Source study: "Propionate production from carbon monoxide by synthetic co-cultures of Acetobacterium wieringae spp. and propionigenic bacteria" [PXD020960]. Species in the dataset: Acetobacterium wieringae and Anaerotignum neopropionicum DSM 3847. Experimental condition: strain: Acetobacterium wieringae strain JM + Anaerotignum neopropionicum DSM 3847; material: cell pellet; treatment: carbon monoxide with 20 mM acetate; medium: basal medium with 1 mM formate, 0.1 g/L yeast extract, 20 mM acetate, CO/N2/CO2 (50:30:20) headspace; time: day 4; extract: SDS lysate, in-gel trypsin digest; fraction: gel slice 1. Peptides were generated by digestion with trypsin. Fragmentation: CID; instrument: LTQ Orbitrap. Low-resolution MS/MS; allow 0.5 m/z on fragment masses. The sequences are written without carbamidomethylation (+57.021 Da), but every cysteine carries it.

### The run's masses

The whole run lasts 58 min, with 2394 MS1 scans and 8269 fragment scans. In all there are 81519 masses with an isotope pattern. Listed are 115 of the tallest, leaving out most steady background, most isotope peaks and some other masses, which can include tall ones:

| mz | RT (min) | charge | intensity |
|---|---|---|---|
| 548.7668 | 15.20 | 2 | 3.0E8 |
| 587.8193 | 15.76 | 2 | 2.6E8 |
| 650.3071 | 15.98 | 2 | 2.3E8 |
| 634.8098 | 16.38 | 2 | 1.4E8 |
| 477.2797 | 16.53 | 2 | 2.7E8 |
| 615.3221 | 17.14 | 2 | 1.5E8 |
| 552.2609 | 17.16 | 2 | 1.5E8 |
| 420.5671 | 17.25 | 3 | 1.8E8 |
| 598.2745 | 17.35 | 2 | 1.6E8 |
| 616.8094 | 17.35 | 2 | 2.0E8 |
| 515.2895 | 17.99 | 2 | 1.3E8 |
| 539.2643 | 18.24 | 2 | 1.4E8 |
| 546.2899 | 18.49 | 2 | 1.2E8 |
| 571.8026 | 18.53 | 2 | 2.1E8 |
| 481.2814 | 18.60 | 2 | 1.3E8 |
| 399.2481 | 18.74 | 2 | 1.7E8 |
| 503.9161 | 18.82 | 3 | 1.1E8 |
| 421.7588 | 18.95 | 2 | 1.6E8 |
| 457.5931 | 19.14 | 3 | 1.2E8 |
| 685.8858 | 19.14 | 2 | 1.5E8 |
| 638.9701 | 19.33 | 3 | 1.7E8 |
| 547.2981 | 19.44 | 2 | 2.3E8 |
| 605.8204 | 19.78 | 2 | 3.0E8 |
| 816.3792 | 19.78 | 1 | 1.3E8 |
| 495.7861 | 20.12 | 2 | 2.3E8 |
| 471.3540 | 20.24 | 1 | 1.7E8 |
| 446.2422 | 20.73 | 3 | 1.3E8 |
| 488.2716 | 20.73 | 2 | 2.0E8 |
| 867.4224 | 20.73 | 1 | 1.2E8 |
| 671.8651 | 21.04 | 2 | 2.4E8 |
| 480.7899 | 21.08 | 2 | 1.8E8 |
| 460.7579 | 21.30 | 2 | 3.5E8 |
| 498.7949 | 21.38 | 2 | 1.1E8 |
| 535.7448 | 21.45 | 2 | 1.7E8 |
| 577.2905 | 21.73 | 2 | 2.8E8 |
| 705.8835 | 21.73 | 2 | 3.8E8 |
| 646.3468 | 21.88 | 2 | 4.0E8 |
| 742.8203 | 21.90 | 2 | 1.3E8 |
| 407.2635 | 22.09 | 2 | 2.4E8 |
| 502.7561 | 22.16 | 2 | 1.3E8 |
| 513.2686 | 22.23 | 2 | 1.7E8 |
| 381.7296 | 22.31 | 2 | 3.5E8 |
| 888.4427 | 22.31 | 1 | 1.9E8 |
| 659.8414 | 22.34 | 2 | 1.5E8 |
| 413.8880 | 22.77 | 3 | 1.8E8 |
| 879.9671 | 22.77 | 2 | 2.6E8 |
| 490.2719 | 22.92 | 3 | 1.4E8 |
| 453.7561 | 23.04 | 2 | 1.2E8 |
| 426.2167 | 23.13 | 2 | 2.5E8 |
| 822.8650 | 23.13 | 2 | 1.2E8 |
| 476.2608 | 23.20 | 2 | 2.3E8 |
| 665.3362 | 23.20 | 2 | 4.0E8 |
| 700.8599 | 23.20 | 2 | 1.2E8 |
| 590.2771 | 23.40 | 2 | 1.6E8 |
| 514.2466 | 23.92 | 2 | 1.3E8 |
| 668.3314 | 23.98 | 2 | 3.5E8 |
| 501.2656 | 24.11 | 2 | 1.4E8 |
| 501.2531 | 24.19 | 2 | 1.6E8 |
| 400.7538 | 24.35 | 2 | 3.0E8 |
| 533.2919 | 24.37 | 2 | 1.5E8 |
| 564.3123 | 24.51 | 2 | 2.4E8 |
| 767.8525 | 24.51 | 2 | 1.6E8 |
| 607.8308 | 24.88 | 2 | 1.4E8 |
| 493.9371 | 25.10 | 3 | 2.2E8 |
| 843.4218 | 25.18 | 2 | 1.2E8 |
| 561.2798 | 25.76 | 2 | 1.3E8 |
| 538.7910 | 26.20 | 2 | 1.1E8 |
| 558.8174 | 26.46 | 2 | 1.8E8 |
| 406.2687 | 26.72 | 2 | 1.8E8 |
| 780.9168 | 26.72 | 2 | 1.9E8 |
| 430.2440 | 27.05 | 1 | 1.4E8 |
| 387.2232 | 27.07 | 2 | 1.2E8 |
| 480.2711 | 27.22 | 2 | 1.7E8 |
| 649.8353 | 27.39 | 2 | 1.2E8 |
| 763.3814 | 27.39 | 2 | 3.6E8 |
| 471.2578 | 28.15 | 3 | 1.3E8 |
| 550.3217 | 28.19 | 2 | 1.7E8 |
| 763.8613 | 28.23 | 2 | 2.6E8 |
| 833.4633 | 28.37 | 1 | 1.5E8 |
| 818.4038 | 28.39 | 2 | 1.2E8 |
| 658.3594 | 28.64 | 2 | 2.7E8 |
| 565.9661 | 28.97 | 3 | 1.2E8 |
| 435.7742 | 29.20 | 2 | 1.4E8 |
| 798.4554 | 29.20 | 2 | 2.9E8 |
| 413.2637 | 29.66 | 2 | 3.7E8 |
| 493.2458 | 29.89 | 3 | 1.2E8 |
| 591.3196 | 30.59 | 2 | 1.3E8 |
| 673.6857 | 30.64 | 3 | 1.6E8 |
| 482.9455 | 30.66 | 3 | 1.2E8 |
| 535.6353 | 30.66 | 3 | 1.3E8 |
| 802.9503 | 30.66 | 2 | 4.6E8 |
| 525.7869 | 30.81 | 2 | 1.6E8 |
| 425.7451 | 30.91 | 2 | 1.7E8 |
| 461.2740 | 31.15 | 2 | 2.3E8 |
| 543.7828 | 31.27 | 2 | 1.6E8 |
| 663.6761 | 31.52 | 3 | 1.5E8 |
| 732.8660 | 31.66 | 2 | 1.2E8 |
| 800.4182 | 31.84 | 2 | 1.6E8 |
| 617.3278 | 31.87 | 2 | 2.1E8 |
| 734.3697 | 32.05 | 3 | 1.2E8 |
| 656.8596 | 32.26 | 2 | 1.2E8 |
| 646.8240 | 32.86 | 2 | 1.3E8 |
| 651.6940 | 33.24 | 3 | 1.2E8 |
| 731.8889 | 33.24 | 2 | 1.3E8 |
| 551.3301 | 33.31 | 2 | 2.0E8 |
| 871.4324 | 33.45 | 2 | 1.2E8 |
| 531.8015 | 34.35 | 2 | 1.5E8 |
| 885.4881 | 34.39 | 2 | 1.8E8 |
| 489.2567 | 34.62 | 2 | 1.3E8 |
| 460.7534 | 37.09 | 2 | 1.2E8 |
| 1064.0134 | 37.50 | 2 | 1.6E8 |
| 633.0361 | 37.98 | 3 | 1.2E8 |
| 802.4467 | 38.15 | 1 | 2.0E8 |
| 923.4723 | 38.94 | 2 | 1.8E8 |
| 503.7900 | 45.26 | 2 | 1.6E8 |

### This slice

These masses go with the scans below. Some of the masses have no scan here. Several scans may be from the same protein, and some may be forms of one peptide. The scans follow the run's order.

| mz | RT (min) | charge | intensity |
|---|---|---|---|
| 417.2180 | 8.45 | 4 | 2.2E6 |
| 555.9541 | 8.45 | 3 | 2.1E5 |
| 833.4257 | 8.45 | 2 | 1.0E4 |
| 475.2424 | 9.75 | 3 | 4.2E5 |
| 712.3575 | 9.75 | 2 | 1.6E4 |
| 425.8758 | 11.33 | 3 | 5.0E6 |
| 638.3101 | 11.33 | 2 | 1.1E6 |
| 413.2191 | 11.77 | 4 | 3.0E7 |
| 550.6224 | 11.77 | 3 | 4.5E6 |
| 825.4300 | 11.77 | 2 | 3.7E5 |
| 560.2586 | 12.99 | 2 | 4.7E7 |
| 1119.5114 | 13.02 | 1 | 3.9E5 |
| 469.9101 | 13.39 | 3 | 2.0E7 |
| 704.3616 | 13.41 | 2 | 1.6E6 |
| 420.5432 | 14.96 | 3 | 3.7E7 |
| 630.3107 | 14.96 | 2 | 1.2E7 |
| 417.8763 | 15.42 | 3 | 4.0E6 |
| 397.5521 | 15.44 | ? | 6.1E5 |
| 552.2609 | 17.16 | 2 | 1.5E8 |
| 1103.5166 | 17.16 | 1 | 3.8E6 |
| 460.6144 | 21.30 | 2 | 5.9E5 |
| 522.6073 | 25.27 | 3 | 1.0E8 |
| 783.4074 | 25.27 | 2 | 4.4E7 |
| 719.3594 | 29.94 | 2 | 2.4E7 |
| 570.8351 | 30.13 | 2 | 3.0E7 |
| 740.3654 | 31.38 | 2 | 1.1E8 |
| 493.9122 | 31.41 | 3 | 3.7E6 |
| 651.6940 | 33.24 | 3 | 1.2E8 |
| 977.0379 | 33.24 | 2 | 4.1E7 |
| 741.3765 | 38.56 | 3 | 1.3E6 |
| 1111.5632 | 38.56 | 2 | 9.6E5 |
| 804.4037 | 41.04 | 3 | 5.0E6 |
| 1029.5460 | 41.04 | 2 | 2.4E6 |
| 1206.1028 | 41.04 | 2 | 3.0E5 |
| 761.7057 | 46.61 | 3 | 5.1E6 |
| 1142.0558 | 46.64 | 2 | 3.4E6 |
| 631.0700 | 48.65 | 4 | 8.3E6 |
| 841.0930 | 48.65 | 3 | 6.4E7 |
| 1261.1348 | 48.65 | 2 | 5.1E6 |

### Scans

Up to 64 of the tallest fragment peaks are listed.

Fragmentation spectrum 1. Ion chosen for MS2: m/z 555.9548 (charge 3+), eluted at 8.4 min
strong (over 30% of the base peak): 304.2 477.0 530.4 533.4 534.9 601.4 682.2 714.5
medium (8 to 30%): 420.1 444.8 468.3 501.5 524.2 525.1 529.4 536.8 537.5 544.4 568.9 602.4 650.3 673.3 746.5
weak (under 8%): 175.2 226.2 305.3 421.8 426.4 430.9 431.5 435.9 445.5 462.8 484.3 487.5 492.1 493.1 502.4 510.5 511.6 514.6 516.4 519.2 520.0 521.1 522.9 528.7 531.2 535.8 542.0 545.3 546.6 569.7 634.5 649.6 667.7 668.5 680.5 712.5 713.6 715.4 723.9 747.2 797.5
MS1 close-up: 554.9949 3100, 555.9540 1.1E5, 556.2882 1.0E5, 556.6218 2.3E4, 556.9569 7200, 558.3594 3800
Best candidate: NKRPAM[Oxidation]THLAPEER - almost certain
Fragment assignments:
175.2	y1
226.2	b2-NH3
304.2	y2
426.4	y7^2
477.0	y8^2 or b8^2
530.4	y4
531.2	y4 13C
533.4	b9^2
568.9	b10^2
601.4	y5
602.4	y5 13C
634.5	y11^2
682.2	b12^2
712.5	y12^2
714.5	y6 or b6
746.5	b13^2
797.5	b7-H2O

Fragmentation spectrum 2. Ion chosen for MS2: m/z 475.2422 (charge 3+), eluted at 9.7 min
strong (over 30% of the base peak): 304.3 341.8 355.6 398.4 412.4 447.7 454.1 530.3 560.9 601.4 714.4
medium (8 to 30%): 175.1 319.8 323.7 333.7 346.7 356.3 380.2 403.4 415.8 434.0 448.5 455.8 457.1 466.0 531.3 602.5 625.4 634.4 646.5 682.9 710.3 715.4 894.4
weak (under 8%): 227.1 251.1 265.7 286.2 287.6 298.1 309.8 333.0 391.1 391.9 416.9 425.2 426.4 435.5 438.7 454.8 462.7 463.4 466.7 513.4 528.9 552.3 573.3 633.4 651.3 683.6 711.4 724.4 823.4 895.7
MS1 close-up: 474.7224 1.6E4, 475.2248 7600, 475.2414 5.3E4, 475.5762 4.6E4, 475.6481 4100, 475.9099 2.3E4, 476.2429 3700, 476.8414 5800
Relative to scan 1, this peptide measures about 242.14 Da lighter. Shared peaks include scan 1's y1, y2, y4, y5 and y11^2. Shifted by that mass, divided by the ion's charge: that scan's b9^2 to 412.4 (b7^2 here), b10^2 to 447.7 (b8^2 here), b12^2 to 560.9 (b10^2 here).
Best candidate: RPAM[Oxidation]THLAPEER - almost certain
Fragment assignments:
175.1	y1
265.7	y4^2
286.2	y2-H2O
304.3	y2
346.7	b6-H2O^2
355.6	b6^2
403.4	b7-H2O^2
412.4	b7^2
447.7	b8^2
530.3	y4
531.3	y4 13C
560.9	b10^2
573.3	b5
601.4	y5
602.5	y5 13C
625.4	b11^2 or y11-H2O^2
634.4	y11^2
710.3	b6
711.4	b6 13C
714.4	y6
715.4	y6 13C
823.4	b7
894.4	b8

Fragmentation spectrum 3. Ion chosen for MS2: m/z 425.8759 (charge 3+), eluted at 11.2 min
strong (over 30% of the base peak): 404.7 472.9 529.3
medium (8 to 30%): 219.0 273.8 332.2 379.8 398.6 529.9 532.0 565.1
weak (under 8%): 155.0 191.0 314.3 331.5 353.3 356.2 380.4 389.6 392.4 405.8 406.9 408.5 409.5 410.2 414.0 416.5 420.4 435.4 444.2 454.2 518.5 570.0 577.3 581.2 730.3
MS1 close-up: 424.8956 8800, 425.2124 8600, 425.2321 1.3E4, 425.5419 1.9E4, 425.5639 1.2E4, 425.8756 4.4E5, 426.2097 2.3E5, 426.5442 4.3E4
Best candidate: M[Oxidation]ALGEPDASGRR - almost certain
Fragment assignments:
191.0	a2
219.0	b2
273.8	y5^2
332.2	b3
379.8	y7^2
435.4	y8-H2O^2
444.2	y8^2
472.9	y9^2
529.3	y10^2
565.1	y11^2

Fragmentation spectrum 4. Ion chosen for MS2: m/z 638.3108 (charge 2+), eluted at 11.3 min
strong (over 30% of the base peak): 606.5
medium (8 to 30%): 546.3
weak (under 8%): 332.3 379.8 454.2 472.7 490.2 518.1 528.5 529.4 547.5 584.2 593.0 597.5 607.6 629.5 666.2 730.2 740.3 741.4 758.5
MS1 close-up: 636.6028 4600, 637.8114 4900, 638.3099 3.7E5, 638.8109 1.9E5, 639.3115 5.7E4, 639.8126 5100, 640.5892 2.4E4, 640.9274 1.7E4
Best candidate: M[Oxidation]ALGEPDASGRR - highly likely
Fragment assignments:
379.8	y7^2
546.3	y5
547.5	y5 13C
629.5	prec-H2O^2
741.4	y7-NH3
758.5	y7

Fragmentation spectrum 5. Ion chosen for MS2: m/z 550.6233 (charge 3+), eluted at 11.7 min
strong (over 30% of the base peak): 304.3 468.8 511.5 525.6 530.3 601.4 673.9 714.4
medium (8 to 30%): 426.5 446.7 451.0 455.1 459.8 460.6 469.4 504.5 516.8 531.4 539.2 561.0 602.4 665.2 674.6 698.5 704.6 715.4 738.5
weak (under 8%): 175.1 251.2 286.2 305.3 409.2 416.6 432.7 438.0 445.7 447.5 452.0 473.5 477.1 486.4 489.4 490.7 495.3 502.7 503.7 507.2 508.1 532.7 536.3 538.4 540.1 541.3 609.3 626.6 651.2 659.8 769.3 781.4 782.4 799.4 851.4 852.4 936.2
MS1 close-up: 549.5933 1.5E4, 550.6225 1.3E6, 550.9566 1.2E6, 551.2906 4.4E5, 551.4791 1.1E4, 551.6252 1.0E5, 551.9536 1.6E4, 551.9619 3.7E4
Compared with scan 1, this peptide measures about 15.99 Da lighter. Shared peaks include that scan's y1, y2, y4, y5 and y7^2. Moved by the same mass, divided by the ion's charge: that scan's b9^2 to 525.6, b10^2 to 561.0, b12^2 to 673.9, b13^2 to 738.5, y11^2 to 626.6.
Best candidate: NKRPAMTHLAPEER - almost certain
Fragment assignments:
175.1	y1
286.2	y2-H2O
304.3	y2
426.5	y7^2
459.8	b8-H2O^2
468.8	b8^2
477.1	y8^2
516.8	b9-NH3^2 or b9-H2O^2
525.6	b9^2
530.3	y4
531.4	y4 13C
561.0	b10^2
601.4	y5
602.4	y5 13C
609.3	b11^2
626.6	y11^2
673.9	b12^2
698.5	b6
704.6	y12^2
714.4	y6
715.4	y6 13C
738.5	b13^2
799.4	b7
851.4	y7

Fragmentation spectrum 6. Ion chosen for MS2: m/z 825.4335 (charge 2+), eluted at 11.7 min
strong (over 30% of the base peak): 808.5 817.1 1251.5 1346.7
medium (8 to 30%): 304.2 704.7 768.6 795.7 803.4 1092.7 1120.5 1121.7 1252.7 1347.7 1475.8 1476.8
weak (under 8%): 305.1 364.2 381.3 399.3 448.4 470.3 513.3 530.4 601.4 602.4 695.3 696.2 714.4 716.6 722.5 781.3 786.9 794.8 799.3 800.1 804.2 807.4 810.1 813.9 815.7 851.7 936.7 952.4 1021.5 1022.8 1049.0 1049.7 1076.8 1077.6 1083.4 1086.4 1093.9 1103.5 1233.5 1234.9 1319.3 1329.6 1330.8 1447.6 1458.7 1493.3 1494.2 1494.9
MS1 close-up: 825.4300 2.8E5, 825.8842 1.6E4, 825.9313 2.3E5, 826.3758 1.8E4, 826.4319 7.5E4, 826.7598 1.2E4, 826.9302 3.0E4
The same neutral mass as scan 5, at another charge and at about the same time. Recurring here: scan 5's b7, y2, y4, y5, y6, y7 and y12^2.
Best candidate: NKRPAMTHLAPEER - almost certain
Fragment assignments:
304.2	y2
381.3	b3-H2O
399.3	b3
513.3	y4-NH3
530.4	y4
601.4	y5
602.4	y5 13C
704.7	y12^2
714.4	y6
768.6	y13^2
799.3	b7
851.7	y7
936.7	b8
1049.7	b9
1092.7	a10
1103.5	b10-NH3
1120.5	b10
1251.5	y11
1252.7	y11 13C
1329.6	b12-NH3
1330.8	b12-NH3 13C
1346.7	b12
1347.7	b12 13C
1458.7	b13-NH3
1475.8	b13
1476.8	b13 13C

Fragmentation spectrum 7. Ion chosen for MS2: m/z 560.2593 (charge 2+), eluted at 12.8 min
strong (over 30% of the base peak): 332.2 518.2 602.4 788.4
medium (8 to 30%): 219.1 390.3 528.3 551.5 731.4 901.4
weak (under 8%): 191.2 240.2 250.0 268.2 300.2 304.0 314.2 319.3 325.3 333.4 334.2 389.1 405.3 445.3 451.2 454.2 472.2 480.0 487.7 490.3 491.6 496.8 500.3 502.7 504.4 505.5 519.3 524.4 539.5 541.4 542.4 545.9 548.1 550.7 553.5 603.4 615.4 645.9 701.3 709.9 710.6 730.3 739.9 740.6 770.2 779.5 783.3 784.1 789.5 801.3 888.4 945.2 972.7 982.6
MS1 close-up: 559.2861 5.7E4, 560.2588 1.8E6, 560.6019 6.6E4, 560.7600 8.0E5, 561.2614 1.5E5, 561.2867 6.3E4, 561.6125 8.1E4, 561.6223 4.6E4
Relative to scan 3, this peptide measures about 156.10 Da lighter. Shared peaks include that scan's b2 and b3. Moved by the same mass, divided by the ion's charge: that scan's y10^2 to 451.2 (y9^2 here).
Best candidate: M[Oxidation]ALGEPDASGR - almost certain
Fragment assignments:
191.2	a2
219.1	b2
314.2	b3-H2O
319.3	y3
332.2	b3
390.3	y4
451.2	y9^2
490.3	a5
500.3	b5-H2O
518.2	b5
519.3	b5 13C
551.5	prec-H2O^2
602.4	y6
603.4	y6 13C
615.4	b6
730.3	b7
731.4	y7
783.3	b8-H2O
784.1	b8-H2O 13C
788.4	y8
789.5	y8 13C
801.3	b8
901.4	y9

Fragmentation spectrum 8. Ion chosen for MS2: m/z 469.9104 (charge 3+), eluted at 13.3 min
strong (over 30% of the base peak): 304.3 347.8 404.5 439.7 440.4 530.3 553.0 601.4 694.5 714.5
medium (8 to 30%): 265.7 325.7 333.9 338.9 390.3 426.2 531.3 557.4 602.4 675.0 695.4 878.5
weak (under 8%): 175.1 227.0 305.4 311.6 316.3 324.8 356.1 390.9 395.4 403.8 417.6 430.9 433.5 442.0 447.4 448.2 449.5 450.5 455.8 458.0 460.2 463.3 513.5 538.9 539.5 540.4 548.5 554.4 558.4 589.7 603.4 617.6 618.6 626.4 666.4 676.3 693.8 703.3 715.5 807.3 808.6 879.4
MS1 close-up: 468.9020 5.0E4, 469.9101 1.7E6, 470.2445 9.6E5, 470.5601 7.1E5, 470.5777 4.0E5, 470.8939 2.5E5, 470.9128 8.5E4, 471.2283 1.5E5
Relative to scan 2, the neutral mass is about 16.00 Da lighter. Shared peaks include that scan's y2, y4, y4^2, y5 and y6. Moved by the same mass, divided by the ion's charge: scan 2's b5 to 557.4, b6 to 694.5, b6^2 to 347.8, b7^2 to 404.5, b8 to 878.5.
Best candidate: RPAMTHLAPEER - almost certain
Fragment assignments:
265.7	y4^2
304.3	y2
338.9	b6-H2O^2
347.8	b6^2
404.5	b7^2
426.2	y7^2
439.7	b8^2
530.3	y4
531.3	y4 13C
553.0	b10^2
557.4	b5
558.4	b5 13C
601.4	y5
602.4	y5 13C
626.4	y11^2
694.5	b6
695.4	b6 13C
714.5	y6
715.5	y6 13C
878.5	b8
879.4	b8 13C

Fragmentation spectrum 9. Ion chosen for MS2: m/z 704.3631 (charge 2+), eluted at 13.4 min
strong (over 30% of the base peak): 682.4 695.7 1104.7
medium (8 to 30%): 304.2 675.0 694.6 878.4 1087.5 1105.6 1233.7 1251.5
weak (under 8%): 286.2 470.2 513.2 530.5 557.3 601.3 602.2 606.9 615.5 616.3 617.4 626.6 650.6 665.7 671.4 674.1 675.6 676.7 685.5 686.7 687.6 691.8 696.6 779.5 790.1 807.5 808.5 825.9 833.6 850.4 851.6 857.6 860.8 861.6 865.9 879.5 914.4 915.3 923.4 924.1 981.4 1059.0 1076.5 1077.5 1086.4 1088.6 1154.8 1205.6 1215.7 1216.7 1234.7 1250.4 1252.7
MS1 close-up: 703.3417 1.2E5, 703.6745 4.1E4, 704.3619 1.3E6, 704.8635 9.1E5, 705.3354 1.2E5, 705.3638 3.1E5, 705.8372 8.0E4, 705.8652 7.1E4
The same neutral mass as scan 8, in a different charge state and at about the same time. Recurring here: that scan's b5, b6, b8, y2, y4 and y5.
Best candidate: RPAMTHLAPEER - almost certain
Fragment assignments:
286.2	y2-H2O
304.2	y2
530.5	y4
557.3	b5
601.3	y5
602.2	y5 13C
694.6	b6
695.7	prec-H2O^2
779.5	a7
807.5	b7
878.4	b8
879.5	b8 13C
1087.5	b10-NH3
1088.6	b10-NH3 13C
1104.7	b10
1105.6	b10 13C
1154.8	y10
1215.7	b11-H2O
1216.7	b11-NH3
1233.7	b11
1251.5	y11
1252.7	y11 13C

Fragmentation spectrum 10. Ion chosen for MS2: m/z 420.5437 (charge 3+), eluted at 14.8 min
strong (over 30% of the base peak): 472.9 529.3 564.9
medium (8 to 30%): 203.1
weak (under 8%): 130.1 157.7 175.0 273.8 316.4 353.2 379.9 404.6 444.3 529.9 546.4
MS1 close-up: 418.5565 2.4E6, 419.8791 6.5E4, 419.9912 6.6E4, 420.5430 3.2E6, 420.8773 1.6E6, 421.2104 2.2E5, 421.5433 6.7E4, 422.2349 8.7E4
Against scan 3, this peptide measures about 16.00 Da lighter. The peaks in common include that scan's y5^2, y7^2, y8^2, y9^2, y10^2 and y11^2. Shifted by that mass: that scan's b2 to 203.1, b3 to 316.4.
Best candidate: MALGEPDASGRR - almost certain
Fragment assignments:
203.1	b2
273.8	y5^2
316.4	b3
379.9	y7^2
444.3	y8^2
472.9	y9^2
529.3	y10^2
546.4	y5
564.9	y11^2

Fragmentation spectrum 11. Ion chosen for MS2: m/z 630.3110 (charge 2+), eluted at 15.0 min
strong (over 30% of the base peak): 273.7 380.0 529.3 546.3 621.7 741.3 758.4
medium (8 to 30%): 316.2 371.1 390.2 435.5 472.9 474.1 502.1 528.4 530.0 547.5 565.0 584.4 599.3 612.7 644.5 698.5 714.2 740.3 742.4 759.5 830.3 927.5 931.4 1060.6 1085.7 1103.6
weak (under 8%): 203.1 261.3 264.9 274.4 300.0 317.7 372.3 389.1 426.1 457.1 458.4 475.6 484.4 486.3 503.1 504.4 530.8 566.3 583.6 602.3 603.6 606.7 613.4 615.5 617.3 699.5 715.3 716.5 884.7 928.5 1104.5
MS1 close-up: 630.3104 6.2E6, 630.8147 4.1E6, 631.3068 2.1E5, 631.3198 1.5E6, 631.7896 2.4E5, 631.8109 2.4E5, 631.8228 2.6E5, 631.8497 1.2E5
Same neutral mass as scan 10, in a different charge state and at about the same time. Shared peaks include that scan's b2, b3, y5, y7^2, y9^2, y10^2 and y11^2.
Best candidate: MALGEPDASGRR - almost certain
Fragment assignments:
203.1	b2
316.2	b3
380.0	y7^2
458.4	y4-NH3
472.9	y9^2
484.4	b5-H2O
502.1	b5
503.1	b5 13C
528.4	y5-H2O
529.3	y10^2
546.3	y5
547.5	y5 13C
565.0	y11^2
599.3	b6
621.7	prec-H2O^2
714.2	b7
715.3	b7 13C
740.3	y7-H2O
741.3	y7-NH3
742.4	y7-NH3 13C
758.4	y7
759.5	y7 13C
927.5	y9-NH3
928.5	y9-NH3 13C
1085.7	b11

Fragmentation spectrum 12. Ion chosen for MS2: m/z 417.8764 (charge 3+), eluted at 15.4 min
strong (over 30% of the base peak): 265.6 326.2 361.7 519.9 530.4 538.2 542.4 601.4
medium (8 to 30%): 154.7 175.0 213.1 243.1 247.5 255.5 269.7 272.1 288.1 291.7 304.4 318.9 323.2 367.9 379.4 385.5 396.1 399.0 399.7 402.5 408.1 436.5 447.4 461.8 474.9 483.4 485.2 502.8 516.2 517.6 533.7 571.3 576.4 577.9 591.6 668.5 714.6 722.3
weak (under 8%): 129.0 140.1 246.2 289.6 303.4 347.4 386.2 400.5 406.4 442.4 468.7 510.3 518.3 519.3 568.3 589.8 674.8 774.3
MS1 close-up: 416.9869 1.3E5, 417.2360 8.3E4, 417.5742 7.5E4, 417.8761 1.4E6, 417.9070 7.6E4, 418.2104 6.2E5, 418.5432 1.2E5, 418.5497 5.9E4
Compared with scan 8, this peptide measures about 156.10 Da lighter. Recurring here: that scan's y2, y4, y4^2, y5 and y6. Moved by the same mass, divided by the ion's charge: that scan's b6 to 538.2 (b5 here), b6^2 to 269.7 (b5^2 here), b7^2 to 326.2 (b6^2 here), b8 to 722.3 (b7 here), b8^2 to 361.7 (b7^2 here).
Best candidate: PAMTHLAPEER - almost certain
Fragment assignments:
265.6	y4^2
269.7	b5^2
304.4	y2
326.2	b6^2
361.7	b7^2
474.9	b9^2
530.4	y4
538.2	b5
542.4	y9^2
577.9	y10^2
601.4	y5
714.6	y6
722.3	b7

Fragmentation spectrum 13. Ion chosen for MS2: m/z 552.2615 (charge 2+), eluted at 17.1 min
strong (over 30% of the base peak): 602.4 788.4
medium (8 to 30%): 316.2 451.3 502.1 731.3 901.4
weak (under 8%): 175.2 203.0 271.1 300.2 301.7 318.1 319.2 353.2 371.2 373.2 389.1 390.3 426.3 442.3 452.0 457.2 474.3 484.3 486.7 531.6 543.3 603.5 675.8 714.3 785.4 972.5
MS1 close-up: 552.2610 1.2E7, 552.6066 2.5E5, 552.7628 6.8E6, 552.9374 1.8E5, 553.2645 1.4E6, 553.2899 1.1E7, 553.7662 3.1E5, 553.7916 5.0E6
Against scan 7, the neutral mass is about 16.00 Da lighter. Recurring here: that scan's y3, y4, y6, y7, y8, y9 and y9^2. Shifted by that mass: scan 7's b2 to 203.0, b3 to 316.2, b5 to 502.1, b8 to 785.4.
Best candidate: MALGEPDASGR - almost certain
Fragment assignments:
203.0	b2
316.2	b3
319.2	y3
390.3	y4
451.3	y9^2
474.3	a5
484.3	b5-H2O
486.7	y10^2
502.1	b5
543.3	prec-H2O^2
602.4	y6
603.5	y6 13C
731.3	y7
785.4	b8
788.4	y8
901.4	y9
972.5	y10

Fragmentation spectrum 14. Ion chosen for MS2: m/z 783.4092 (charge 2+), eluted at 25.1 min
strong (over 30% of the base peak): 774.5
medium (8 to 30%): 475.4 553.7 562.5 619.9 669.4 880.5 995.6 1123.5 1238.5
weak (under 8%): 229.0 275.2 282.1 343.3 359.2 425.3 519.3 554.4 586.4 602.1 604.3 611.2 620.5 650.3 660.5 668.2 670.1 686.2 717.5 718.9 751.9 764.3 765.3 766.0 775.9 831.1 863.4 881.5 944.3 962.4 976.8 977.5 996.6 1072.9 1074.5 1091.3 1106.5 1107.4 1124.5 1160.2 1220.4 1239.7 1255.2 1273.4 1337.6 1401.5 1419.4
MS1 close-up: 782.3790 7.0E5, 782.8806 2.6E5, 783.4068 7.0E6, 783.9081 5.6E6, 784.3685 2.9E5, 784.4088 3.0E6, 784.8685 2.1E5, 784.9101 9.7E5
Best candidate: EVVDQDYLESIKK - almost certain
Fragment assignments:
275.2	y2
359.2	y6^2
475.4	y4
562.5	y9^2
586.4	y5-H2O
604.3	y5
619.9	y10^2
660.5	y11-H2O^2
668.2	b6-H2O
669.4	y11^2 or b6-NH3
686.2	b6
717.5	y6
718.9	y12^2
774.5	prec-H2O^2
831.1	b7-H2O
880.5	y7
881.5	y7 13C
944.3	b8-H2O
962.4	b8
995.6	y8
996.6	y8 13C
1091.3	b9
1106.5	y9-NH3
1107.4	y9-NH3 13C
1123.5	y9
1124.5	y9 13C
1238.5	y10
1239.7	y10 13C
1337.6	y11

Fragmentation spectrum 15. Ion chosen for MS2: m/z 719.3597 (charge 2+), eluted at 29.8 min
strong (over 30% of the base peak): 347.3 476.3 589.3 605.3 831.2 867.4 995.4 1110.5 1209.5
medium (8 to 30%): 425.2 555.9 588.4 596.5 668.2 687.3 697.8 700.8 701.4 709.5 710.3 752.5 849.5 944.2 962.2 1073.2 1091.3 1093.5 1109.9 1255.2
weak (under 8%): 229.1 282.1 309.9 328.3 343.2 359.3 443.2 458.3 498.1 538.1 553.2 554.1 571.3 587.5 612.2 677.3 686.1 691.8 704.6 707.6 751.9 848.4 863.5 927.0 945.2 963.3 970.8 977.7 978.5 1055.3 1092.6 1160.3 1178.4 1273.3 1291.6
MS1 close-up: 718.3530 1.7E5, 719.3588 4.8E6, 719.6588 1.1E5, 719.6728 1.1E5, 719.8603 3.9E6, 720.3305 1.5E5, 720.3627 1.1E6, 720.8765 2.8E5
Relative to scan 14, this peptide measures about 128.10 Da lighter. Recurring here: that scan's b6 and b9. Shifted by that mass: scan 14's y4 to 347.3 (y3 here), y5 to 476.3 (y4 here), y6 to 589.3 (y5 here), y7 to 752.5 (y6 here), y8 to 867.4 (y7 here).
Best candidate: EVVDQDYLESIK - almost certain
Fragment assignments:
229.1	b2
328.3	b3
347.3	y3
425.2	b4-H2O
443.2	b4
458.3	y4-H2O
476.3	y4
553.2	b5-H2O
555.9	y9^2
589.3	y5
596.5	y10-H2O^2
605.3	y10^2
668.2	b6-H2O
686.1	b6
752.5	y6
831.2	b7-H2O
849.5	b7 or y7-H2O
867.4	y7
995.4	y8
1091.3	b9
1092.6	y9-H2O
1093.5	y9-NH3
1110.5	y9
1178.4	b10
1209.5	y10

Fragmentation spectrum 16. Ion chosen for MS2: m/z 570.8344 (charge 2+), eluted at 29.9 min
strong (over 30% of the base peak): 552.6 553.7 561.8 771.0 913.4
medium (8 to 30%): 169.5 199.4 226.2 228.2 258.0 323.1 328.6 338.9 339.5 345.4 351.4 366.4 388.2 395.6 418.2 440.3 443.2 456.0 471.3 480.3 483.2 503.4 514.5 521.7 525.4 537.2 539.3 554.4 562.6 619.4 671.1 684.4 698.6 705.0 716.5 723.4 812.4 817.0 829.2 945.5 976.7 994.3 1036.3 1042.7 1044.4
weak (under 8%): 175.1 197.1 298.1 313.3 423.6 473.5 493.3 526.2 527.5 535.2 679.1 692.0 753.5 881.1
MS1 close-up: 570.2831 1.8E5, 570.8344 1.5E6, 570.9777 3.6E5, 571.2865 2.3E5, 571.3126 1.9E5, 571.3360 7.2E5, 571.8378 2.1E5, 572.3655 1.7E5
Best candidate: NLTNPIEVIK - highly likely
Fragment assignments:
228.2	b2
443.2	b4
471.3	y4-NH3
561.8	prec-H2O^2
698.6	y6
812.4	y7
913.4	y8
994.3	b9

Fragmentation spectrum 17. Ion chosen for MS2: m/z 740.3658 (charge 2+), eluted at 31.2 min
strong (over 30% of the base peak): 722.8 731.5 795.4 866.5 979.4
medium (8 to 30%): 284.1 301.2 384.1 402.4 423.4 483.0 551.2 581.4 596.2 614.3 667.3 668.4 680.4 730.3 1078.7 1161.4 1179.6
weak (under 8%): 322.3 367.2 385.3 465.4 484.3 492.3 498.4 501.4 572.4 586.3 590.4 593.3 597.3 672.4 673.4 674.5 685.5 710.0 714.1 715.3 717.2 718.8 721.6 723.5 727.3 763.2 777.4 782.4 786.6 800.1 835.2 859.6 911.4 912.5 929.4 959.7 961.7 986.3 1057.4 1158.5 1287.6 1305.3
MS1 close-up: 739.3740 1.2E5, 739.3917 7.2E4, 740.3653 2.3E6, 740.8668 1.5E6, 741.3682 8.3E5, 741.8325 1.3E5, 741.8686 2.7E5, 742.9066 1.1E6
Best candidate: WNTVLADEQTFR - almost certain
Fragment assignments:
284.1	b2-NH3
301.2	b2
322.3	y2
384.1	b3-H2O
402.4	b3
423.4	y3
483.0	b4-H2O
501.4	b4
551.2	y4
581.4	y10-H2O^2
586.3	a5
590.4	y10^2
596.2	b5-H2O
614.3	b5
667.3	b6-H2O
680.4	y5
685.5	b6
731.5	prec-H2O^2
777.4	y6-H2O
782.4	b7-H2O
795.4	y6
866.5	y7
911.4	b8-H2O
912.5	b8-NH3
929.4	b8
979.4	y8
1057.4	b9
1078.7	y9
1158.5	b10
1179.6	y10
1287.6	b11-H2O

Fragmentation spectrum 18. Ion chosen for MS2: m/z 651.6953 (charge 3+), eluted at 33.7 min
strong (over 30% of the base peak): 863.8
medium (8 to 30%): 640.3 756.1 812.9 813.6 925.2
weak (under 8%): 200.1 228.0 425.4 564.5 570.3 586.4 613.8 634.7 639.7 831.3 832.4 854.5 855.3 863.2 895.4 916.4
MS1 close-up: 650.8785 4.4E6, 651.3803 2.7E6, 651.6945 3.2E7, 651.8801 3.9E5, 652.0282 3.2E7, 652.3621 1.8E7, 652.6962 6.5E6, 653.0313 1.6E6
Best candidate: NLTNPIEVIKGDDGQIVK - highly likely
Fragment assignments:
200.1	a2
228.0	b2
756.1	y14^2
812.9	y15^2
831.3	y8
832.4	y8 13C
863.8	y16^2

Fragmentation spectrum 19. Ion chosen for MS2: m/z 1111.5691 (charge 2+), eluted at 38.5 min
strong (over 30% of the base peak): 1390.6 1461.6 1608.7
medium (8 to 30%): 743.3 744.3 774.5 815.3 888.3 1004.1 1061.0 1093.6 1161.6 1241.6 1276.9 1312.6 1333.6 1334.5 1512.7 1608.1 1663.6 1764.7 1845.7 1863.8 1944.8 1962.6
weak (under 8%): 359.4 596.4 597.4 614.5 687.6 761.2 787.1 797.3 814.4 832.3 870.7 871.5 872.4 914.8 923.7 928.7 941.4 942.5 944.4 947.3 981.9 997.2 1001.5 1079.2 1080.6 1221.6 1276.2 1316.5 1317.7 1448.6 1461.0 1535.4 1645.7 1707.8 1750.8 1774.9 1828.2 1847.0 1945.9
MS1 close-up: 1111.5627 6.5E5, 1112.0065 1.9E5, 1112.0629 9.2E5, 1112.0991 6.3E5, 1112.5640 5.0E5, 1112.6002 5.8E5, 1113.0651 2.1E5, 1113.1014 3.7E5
Best candidate: TNLEGVFAGGDCINSGASIVIK - highly likely
Fragment assignments:
743.3	b7-H2O
761.2	b7
774.5	y8
814.4	b8-H2O
815.3	b8-NH3
832.3	b8
888.3	y9
1001.5	y10
1004.1	y20^2
1061.0	y21^2
1161.6	y11
1221.6	b12
1333.6	y13
1390.6	y14
1448.6	b14
1461.6	y15
1535.4	b15
1608.7	y16
1645.7	b17-H2O
1663.6	b17
1707.8	y17
1750.8	b18
1764.7	y18
1845.7	b19-H2O
1863.8	b19
1944.8	b20-H2O
1962.6	b20

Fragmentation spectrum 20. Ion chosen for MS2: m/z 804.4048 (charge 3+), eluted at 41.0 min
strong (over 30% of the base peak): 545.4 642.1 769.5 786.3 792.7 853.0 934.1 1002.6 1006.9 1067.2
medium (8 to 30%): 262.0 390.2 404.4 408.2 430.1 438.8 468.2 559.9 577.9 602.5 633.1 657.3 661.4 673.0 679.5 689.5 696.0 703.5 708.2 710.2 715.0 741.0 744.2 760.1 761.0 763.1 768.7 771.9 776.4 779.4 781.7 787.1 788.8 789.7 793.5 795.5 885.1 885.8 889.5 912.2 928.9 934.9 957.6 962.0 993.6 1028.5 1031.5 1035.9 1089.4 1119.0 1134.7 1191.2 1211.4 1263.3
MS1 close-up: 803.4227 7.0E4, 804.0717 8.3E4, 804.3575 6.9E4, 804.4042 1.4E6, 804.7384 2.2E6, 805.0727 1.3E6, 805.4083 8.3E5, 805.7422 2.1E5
Best candidate: KAVPFIEGYLNGETIAYHEPY - almost certain
Fragment assignments:
390.2	y3-H2O or y6^2
408.2	y3
545.4	y4
559.9	b10^2
708.2	y5
710.2	b13^2
779.4	y6
934.1	b17^2
993.6	y8
1002.6	b18^2
1067.2	b19^2

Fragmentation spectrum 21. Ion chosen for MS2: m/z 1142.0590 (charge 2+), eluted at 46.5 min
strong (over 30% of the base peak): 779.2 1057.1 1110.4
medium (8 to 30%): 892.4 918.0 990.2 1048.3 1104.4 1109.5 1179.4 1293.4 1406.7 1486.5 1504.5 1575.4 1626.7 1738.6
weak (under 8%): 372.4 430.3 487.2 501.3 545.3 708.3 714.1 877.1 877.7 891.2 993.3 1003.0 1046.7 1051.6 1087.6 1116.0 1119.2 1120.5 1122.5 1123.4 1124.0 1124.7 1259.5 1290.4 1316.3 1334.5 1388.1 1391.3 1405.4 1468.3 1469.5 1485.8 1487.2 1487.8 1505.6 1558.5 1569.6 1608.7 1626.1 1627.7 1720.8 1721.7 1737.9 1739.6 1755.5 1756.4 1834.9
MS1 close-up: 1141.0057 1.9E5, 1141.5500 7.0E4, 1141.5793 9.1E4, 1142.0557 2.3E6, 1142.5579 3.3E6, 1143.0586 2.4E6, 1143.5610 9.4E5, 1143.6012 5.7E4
Compared with scan 20, the neutral mass is about 128.09 Da lighter. Recurring here: that scan's y5, y6 and y8.
Best candidate: AVPFIEGYLNGETIAYHEPY - almost certain
Fragment assignments:
708.3	y5
714.1	b7
779.2	y6
892.4	y7
990.2	b9
993.3	y8
1048.3	y18-H2O^2 or y18-NH3^2
1057.1	y18^2
1104.4	b10
1122.5	y9
1123.4	y9 13C
1179.4	y10
1290.4	b12
1293.4	y11
1391.3	b13
1406.7	y12
1486.5	b14-H2O
1504.5	b14
1505.6	b14 13C
1558.5	b15-NH3
1569.6	y13
1575.4	b15
1608.7	y14-H2O
1626.7	y14
1627.7	y14 13C
1720.8	b16-H2O
1738.6	b16
1739.6	b16 13C
1755.5	y15
1756.4	y15 13C

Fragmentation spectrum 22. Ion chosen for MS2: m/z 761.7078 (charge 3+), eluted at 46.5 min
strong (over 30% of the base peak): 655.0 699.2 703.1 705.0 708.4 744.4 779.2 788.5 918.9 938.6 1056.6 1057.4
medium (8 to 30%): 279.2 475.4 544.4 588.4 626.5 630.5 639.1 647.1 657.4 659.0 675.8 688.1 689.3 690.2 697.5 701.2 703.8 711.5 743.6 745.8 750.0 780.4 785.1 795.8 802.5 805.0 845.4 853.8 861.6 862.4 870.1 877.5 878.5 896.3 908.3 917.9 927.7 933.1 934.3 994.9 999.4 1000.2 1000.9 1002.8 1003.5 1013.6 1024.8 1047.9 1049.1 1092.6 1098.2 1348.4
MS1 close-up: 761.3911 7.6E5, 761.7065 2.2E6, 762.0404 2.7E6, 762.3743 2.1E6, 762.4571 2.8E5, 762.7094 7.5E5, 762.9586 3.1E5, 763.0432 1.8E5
The same neutral mass as scan 21, at another charge and at about the same time. The peaks in common include scan 21's y5, y6 and y18^2.
Best candidate: AVPFIEGYLNGETIAYHEPY - almost certain
Fragment assignments:
279.2	y2
657.4	b6
703.8	y12^2
708.4	y5
779.2	y6
788.5	b15^2
877.5	b8
878.5	y15^2
938.6	b17^2
1057.4	y18^2

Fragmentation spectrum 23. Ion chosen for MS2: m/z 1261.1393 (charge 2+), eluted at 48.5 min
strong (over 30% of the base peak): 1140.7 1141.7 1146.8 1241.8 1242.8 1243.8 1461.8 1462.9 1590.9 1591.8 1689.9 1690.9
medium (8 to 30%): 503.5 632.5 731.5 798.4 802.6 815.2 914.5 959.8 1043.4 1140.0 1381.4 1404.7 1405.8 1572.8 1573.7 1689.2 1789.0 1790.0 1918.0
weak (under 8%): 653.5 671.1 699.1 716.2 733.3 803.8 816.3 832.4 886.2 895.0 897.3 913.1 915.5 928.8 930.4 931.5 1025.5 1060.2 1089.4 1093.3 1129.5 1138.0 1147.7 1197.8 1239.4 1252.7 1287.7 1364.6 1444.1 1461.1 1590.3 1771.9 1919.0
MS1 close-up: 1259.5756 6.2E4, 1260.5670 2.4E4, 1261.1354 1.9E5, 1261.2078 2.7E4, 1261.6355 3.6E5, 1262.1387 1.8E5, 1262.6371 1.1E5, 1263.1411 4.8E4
Best candidate: NDNFLEVVEGYTPLQAVEEAKR - almost certain
Fragment assignments:
632.5	y5
716.2	b6-NH3
731.5	y6 or y13^2
733.3	b6
802.6	y7
832.4	b7
886.2	y16-H2O^2
895.0	y16^2
914.5	b8-NH3
915.5	b8-NH3 13C
930.4	y8
931.5	b8
959.8	y17^2
1043.4	b9-NH3
1140.7	y10
1141.7	y10 13C
1146.8	y20^2
1241.8	y11
1242.8	y11 13C
1364.6	b12-NH3
1404.7	y12
1405.8	y12 13C
1461.8	y13
1462.9	y13 13C
1572.8	y14-H2O
1573.7	y14-H2O 13C
1590.9	y14
1689.9	y15
1690.9	y15 13C
1771.9	y16-NH3
1789.0	y16
1790.0	y16 13C
1918.0	y17
1919.0	y17 13C

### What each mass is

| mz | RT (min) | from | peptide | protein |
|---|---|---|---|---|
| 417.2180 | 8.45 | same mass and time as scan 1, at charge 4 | NKRPAM[Oxidation]THLAPEER | Molybdopterin-dependent oxidoreductase (A0A5D0WW32) |
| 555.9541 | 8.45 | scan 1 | NKRPAM[Oxidation]THLAPEER | Molybdopterin-dependent oxidoreductase (A0A5D0WW32) |
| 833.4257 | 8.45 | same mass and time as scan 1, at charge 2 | NKRPAM[Oxidation]THLAPEER | Molybdopterin-dependent oxidoreductase (A0A5D0WW32) |
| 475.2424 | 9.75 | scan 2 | RPAM[Oxidation]THLAPEER | Molybdopterin-dependent oxidoreductase (A0A5D0WW32) |
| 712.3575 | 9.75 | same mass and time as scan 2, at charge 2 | RPAM[Oxidation]THLAPEER | Molybdopterin-dependent oxidoreductase (A0A5D0WW32) |
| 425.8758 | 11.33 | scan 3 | M[Oxidation]ALGEPDASGRR | Molybdopterin-dependent oxidoreductase (A0A5D0WW32) |
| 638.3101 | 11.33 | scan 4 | M[Oxidation]ALGEPDASGRR | Molybdopterin-dependent oxidoreductase (A0A5D0WW32) |
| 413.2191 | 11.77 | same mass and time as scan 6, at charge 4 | NKRPAMTHLAPEER | Molybdopterin-dependent oxidoreductase (A0A5D0WW32) |
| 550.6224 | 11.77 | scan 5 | NKRPAMTHLAPEER | Molybdopterin-dependent oxidoreductase (A0A5D0WW32) |
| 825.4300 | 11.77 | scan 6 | NKRPAMTHLAPEER | Molybdopterin-dependent oxidoreductase (A0A5D0WW32) |
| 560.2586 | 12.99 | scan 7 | M[Oxidation]ALGEPDASGR | Molybdopterin-dependent oxidoreductase (A0A5D0WW32) |
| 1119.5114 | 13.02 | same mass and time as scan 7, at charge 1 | M[Oxidation]ALGEPDASGR | Molybdopterin-dependent oxidoreductase (A0A5D0WW32) |
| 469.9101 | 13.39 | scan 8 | RPAMTHLAPEER | Molybdopterin-dependent oxidoreductase (A0A5D0WW32) |
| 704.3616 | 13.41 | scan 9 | RPAMTHLAPEER | Molybdopterin-dependent oxidoreductase (A0A5D0WW32) |
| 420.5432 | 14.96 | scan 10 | MALGEPDASGRR | Molybdopterin-dependent oxidoreductase (A0A5D0WW32) |
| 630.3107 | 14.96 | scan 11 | MALGEPDASGRR | Molybdopterin-dependent oxidoreductase (A0A5D0WW32) |
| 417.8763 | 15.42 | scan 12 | PAMTHLAPEER | Molybdopterin-dependent oxidoreductase (A0A5D0WW32) |
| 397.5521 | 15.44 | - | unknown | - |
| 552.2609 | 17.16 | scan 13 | MALGEPDASGR | Molybdopterin-dependent oxidoreductase (A0A5D0WW32) |
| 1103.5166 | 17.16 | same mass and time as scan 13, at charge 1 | MALGEPDASGR | Molybdopterin-dependent oxidoreductase (A0A5D0WW32) |
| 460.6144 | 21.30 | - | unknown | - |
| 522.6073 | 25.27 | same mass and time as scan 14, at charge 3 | EVVDQDYLESIKK | Molybdopterin-dependent oxidoreductase (A0A5D0WW32) |
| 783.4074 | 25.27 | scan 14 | EVVDQDYLESIKK | Molybdopterin-dependent oxidoreductase (A0A5D0WW32) |
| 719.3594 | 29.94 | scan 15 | EVVDQDYLESIK | Molybdopterin-dependent oxidoreductase (A0A5D0WW32) |
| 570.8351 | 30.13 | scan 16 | NLTNPIEVIK | Molybdopterin-dependent oxidoreductase (A0A5D0WW32) |
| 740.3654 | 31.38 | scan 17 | WNTVLADEQTFR | Molybdopterin-dependent oxidoreductase (A0A5D0WW32) |
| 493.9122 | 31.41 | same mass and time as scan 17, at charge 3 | WNTVLADEQTFR | Molybdopterin-dependent oxidoreductase (A0A5D0WW32) |
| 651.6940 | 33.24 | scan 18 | NLTNPIEVIKGDDGQIVK | Molybdopterin-dependent oxidoreductase (A0A5D0WW32) |
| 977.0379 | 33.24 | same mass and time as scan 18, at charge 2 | NLTNPIEVIKGDDGQIVK | Molybdopterin-dependent oxidoreductase (A0A5D0WW32) |
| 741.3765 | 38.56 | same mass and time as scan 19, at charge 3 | TNLEGVFAGGDCINSGASIVIK | Molybdopterin-dependent oxidoreductase (A0A5D0WW32) |
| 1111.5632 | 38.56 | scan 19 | TNLEGVFAGGDCINSGASIVIK | Molybdopterin-dependent oxidoreductase (A0A5D0WW32) |
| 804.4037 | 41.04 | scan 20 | KAVPFIEGYLNGETIAYHEPY | Molybdopterin-dependent oxidoreductase (A0A5D0WW32) |
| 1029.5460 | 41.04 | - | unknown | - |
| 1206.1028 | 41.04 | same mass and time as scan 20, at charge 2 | KAVPFIEGYLNGETIAYHEPY | Molybdopterin-dependent oxidoreductase (A0A5D0WW32) |
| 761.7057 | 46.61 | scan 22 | AVPFIEGYLNGETIAYHEPY | Molybdopterin-dependent oxidoreductase (A0A5D0WW32) |
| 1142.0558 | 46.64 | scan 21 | AVPFIEGYLNGETIAYHEPY | Molybdopterin-dependent oxidoreductase (A0A5D0WW32) |
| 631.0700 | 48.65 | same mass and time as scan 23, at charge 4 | NDNFLEVVEGYTPLQAVEEAKR | Molybdopterin-dependent oxidoreductase (A0A5D0WW32) |
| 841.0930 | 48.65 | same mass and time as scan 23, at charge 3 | NDNFLEVVEGYTPLQAVEEAKR | Molybdopterin-dependent oxidoreductase (A0A5D0WW32) |
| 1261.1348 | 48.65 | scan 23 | NDNFLEVVEGYTPLQAVEEAKR | Molybdopterin-dependent oxidoreductase (A0A5D0WW32) |

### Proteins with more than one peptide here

- Scans 1, 2, 3, 4, 5, 6, 7, 8, 9, 10, 11, 12, 13, 14, 15, 16, 17, 18, 19, 20, 21, 22 and 23: 14 peptides of Molybdopterin-dependent oxidoreductase (FXB42_01835, A0A5D0WW32). These scans cover residues 379-396, 402-413, 454-487, 494-514 and 519-567 of its 1171 residues.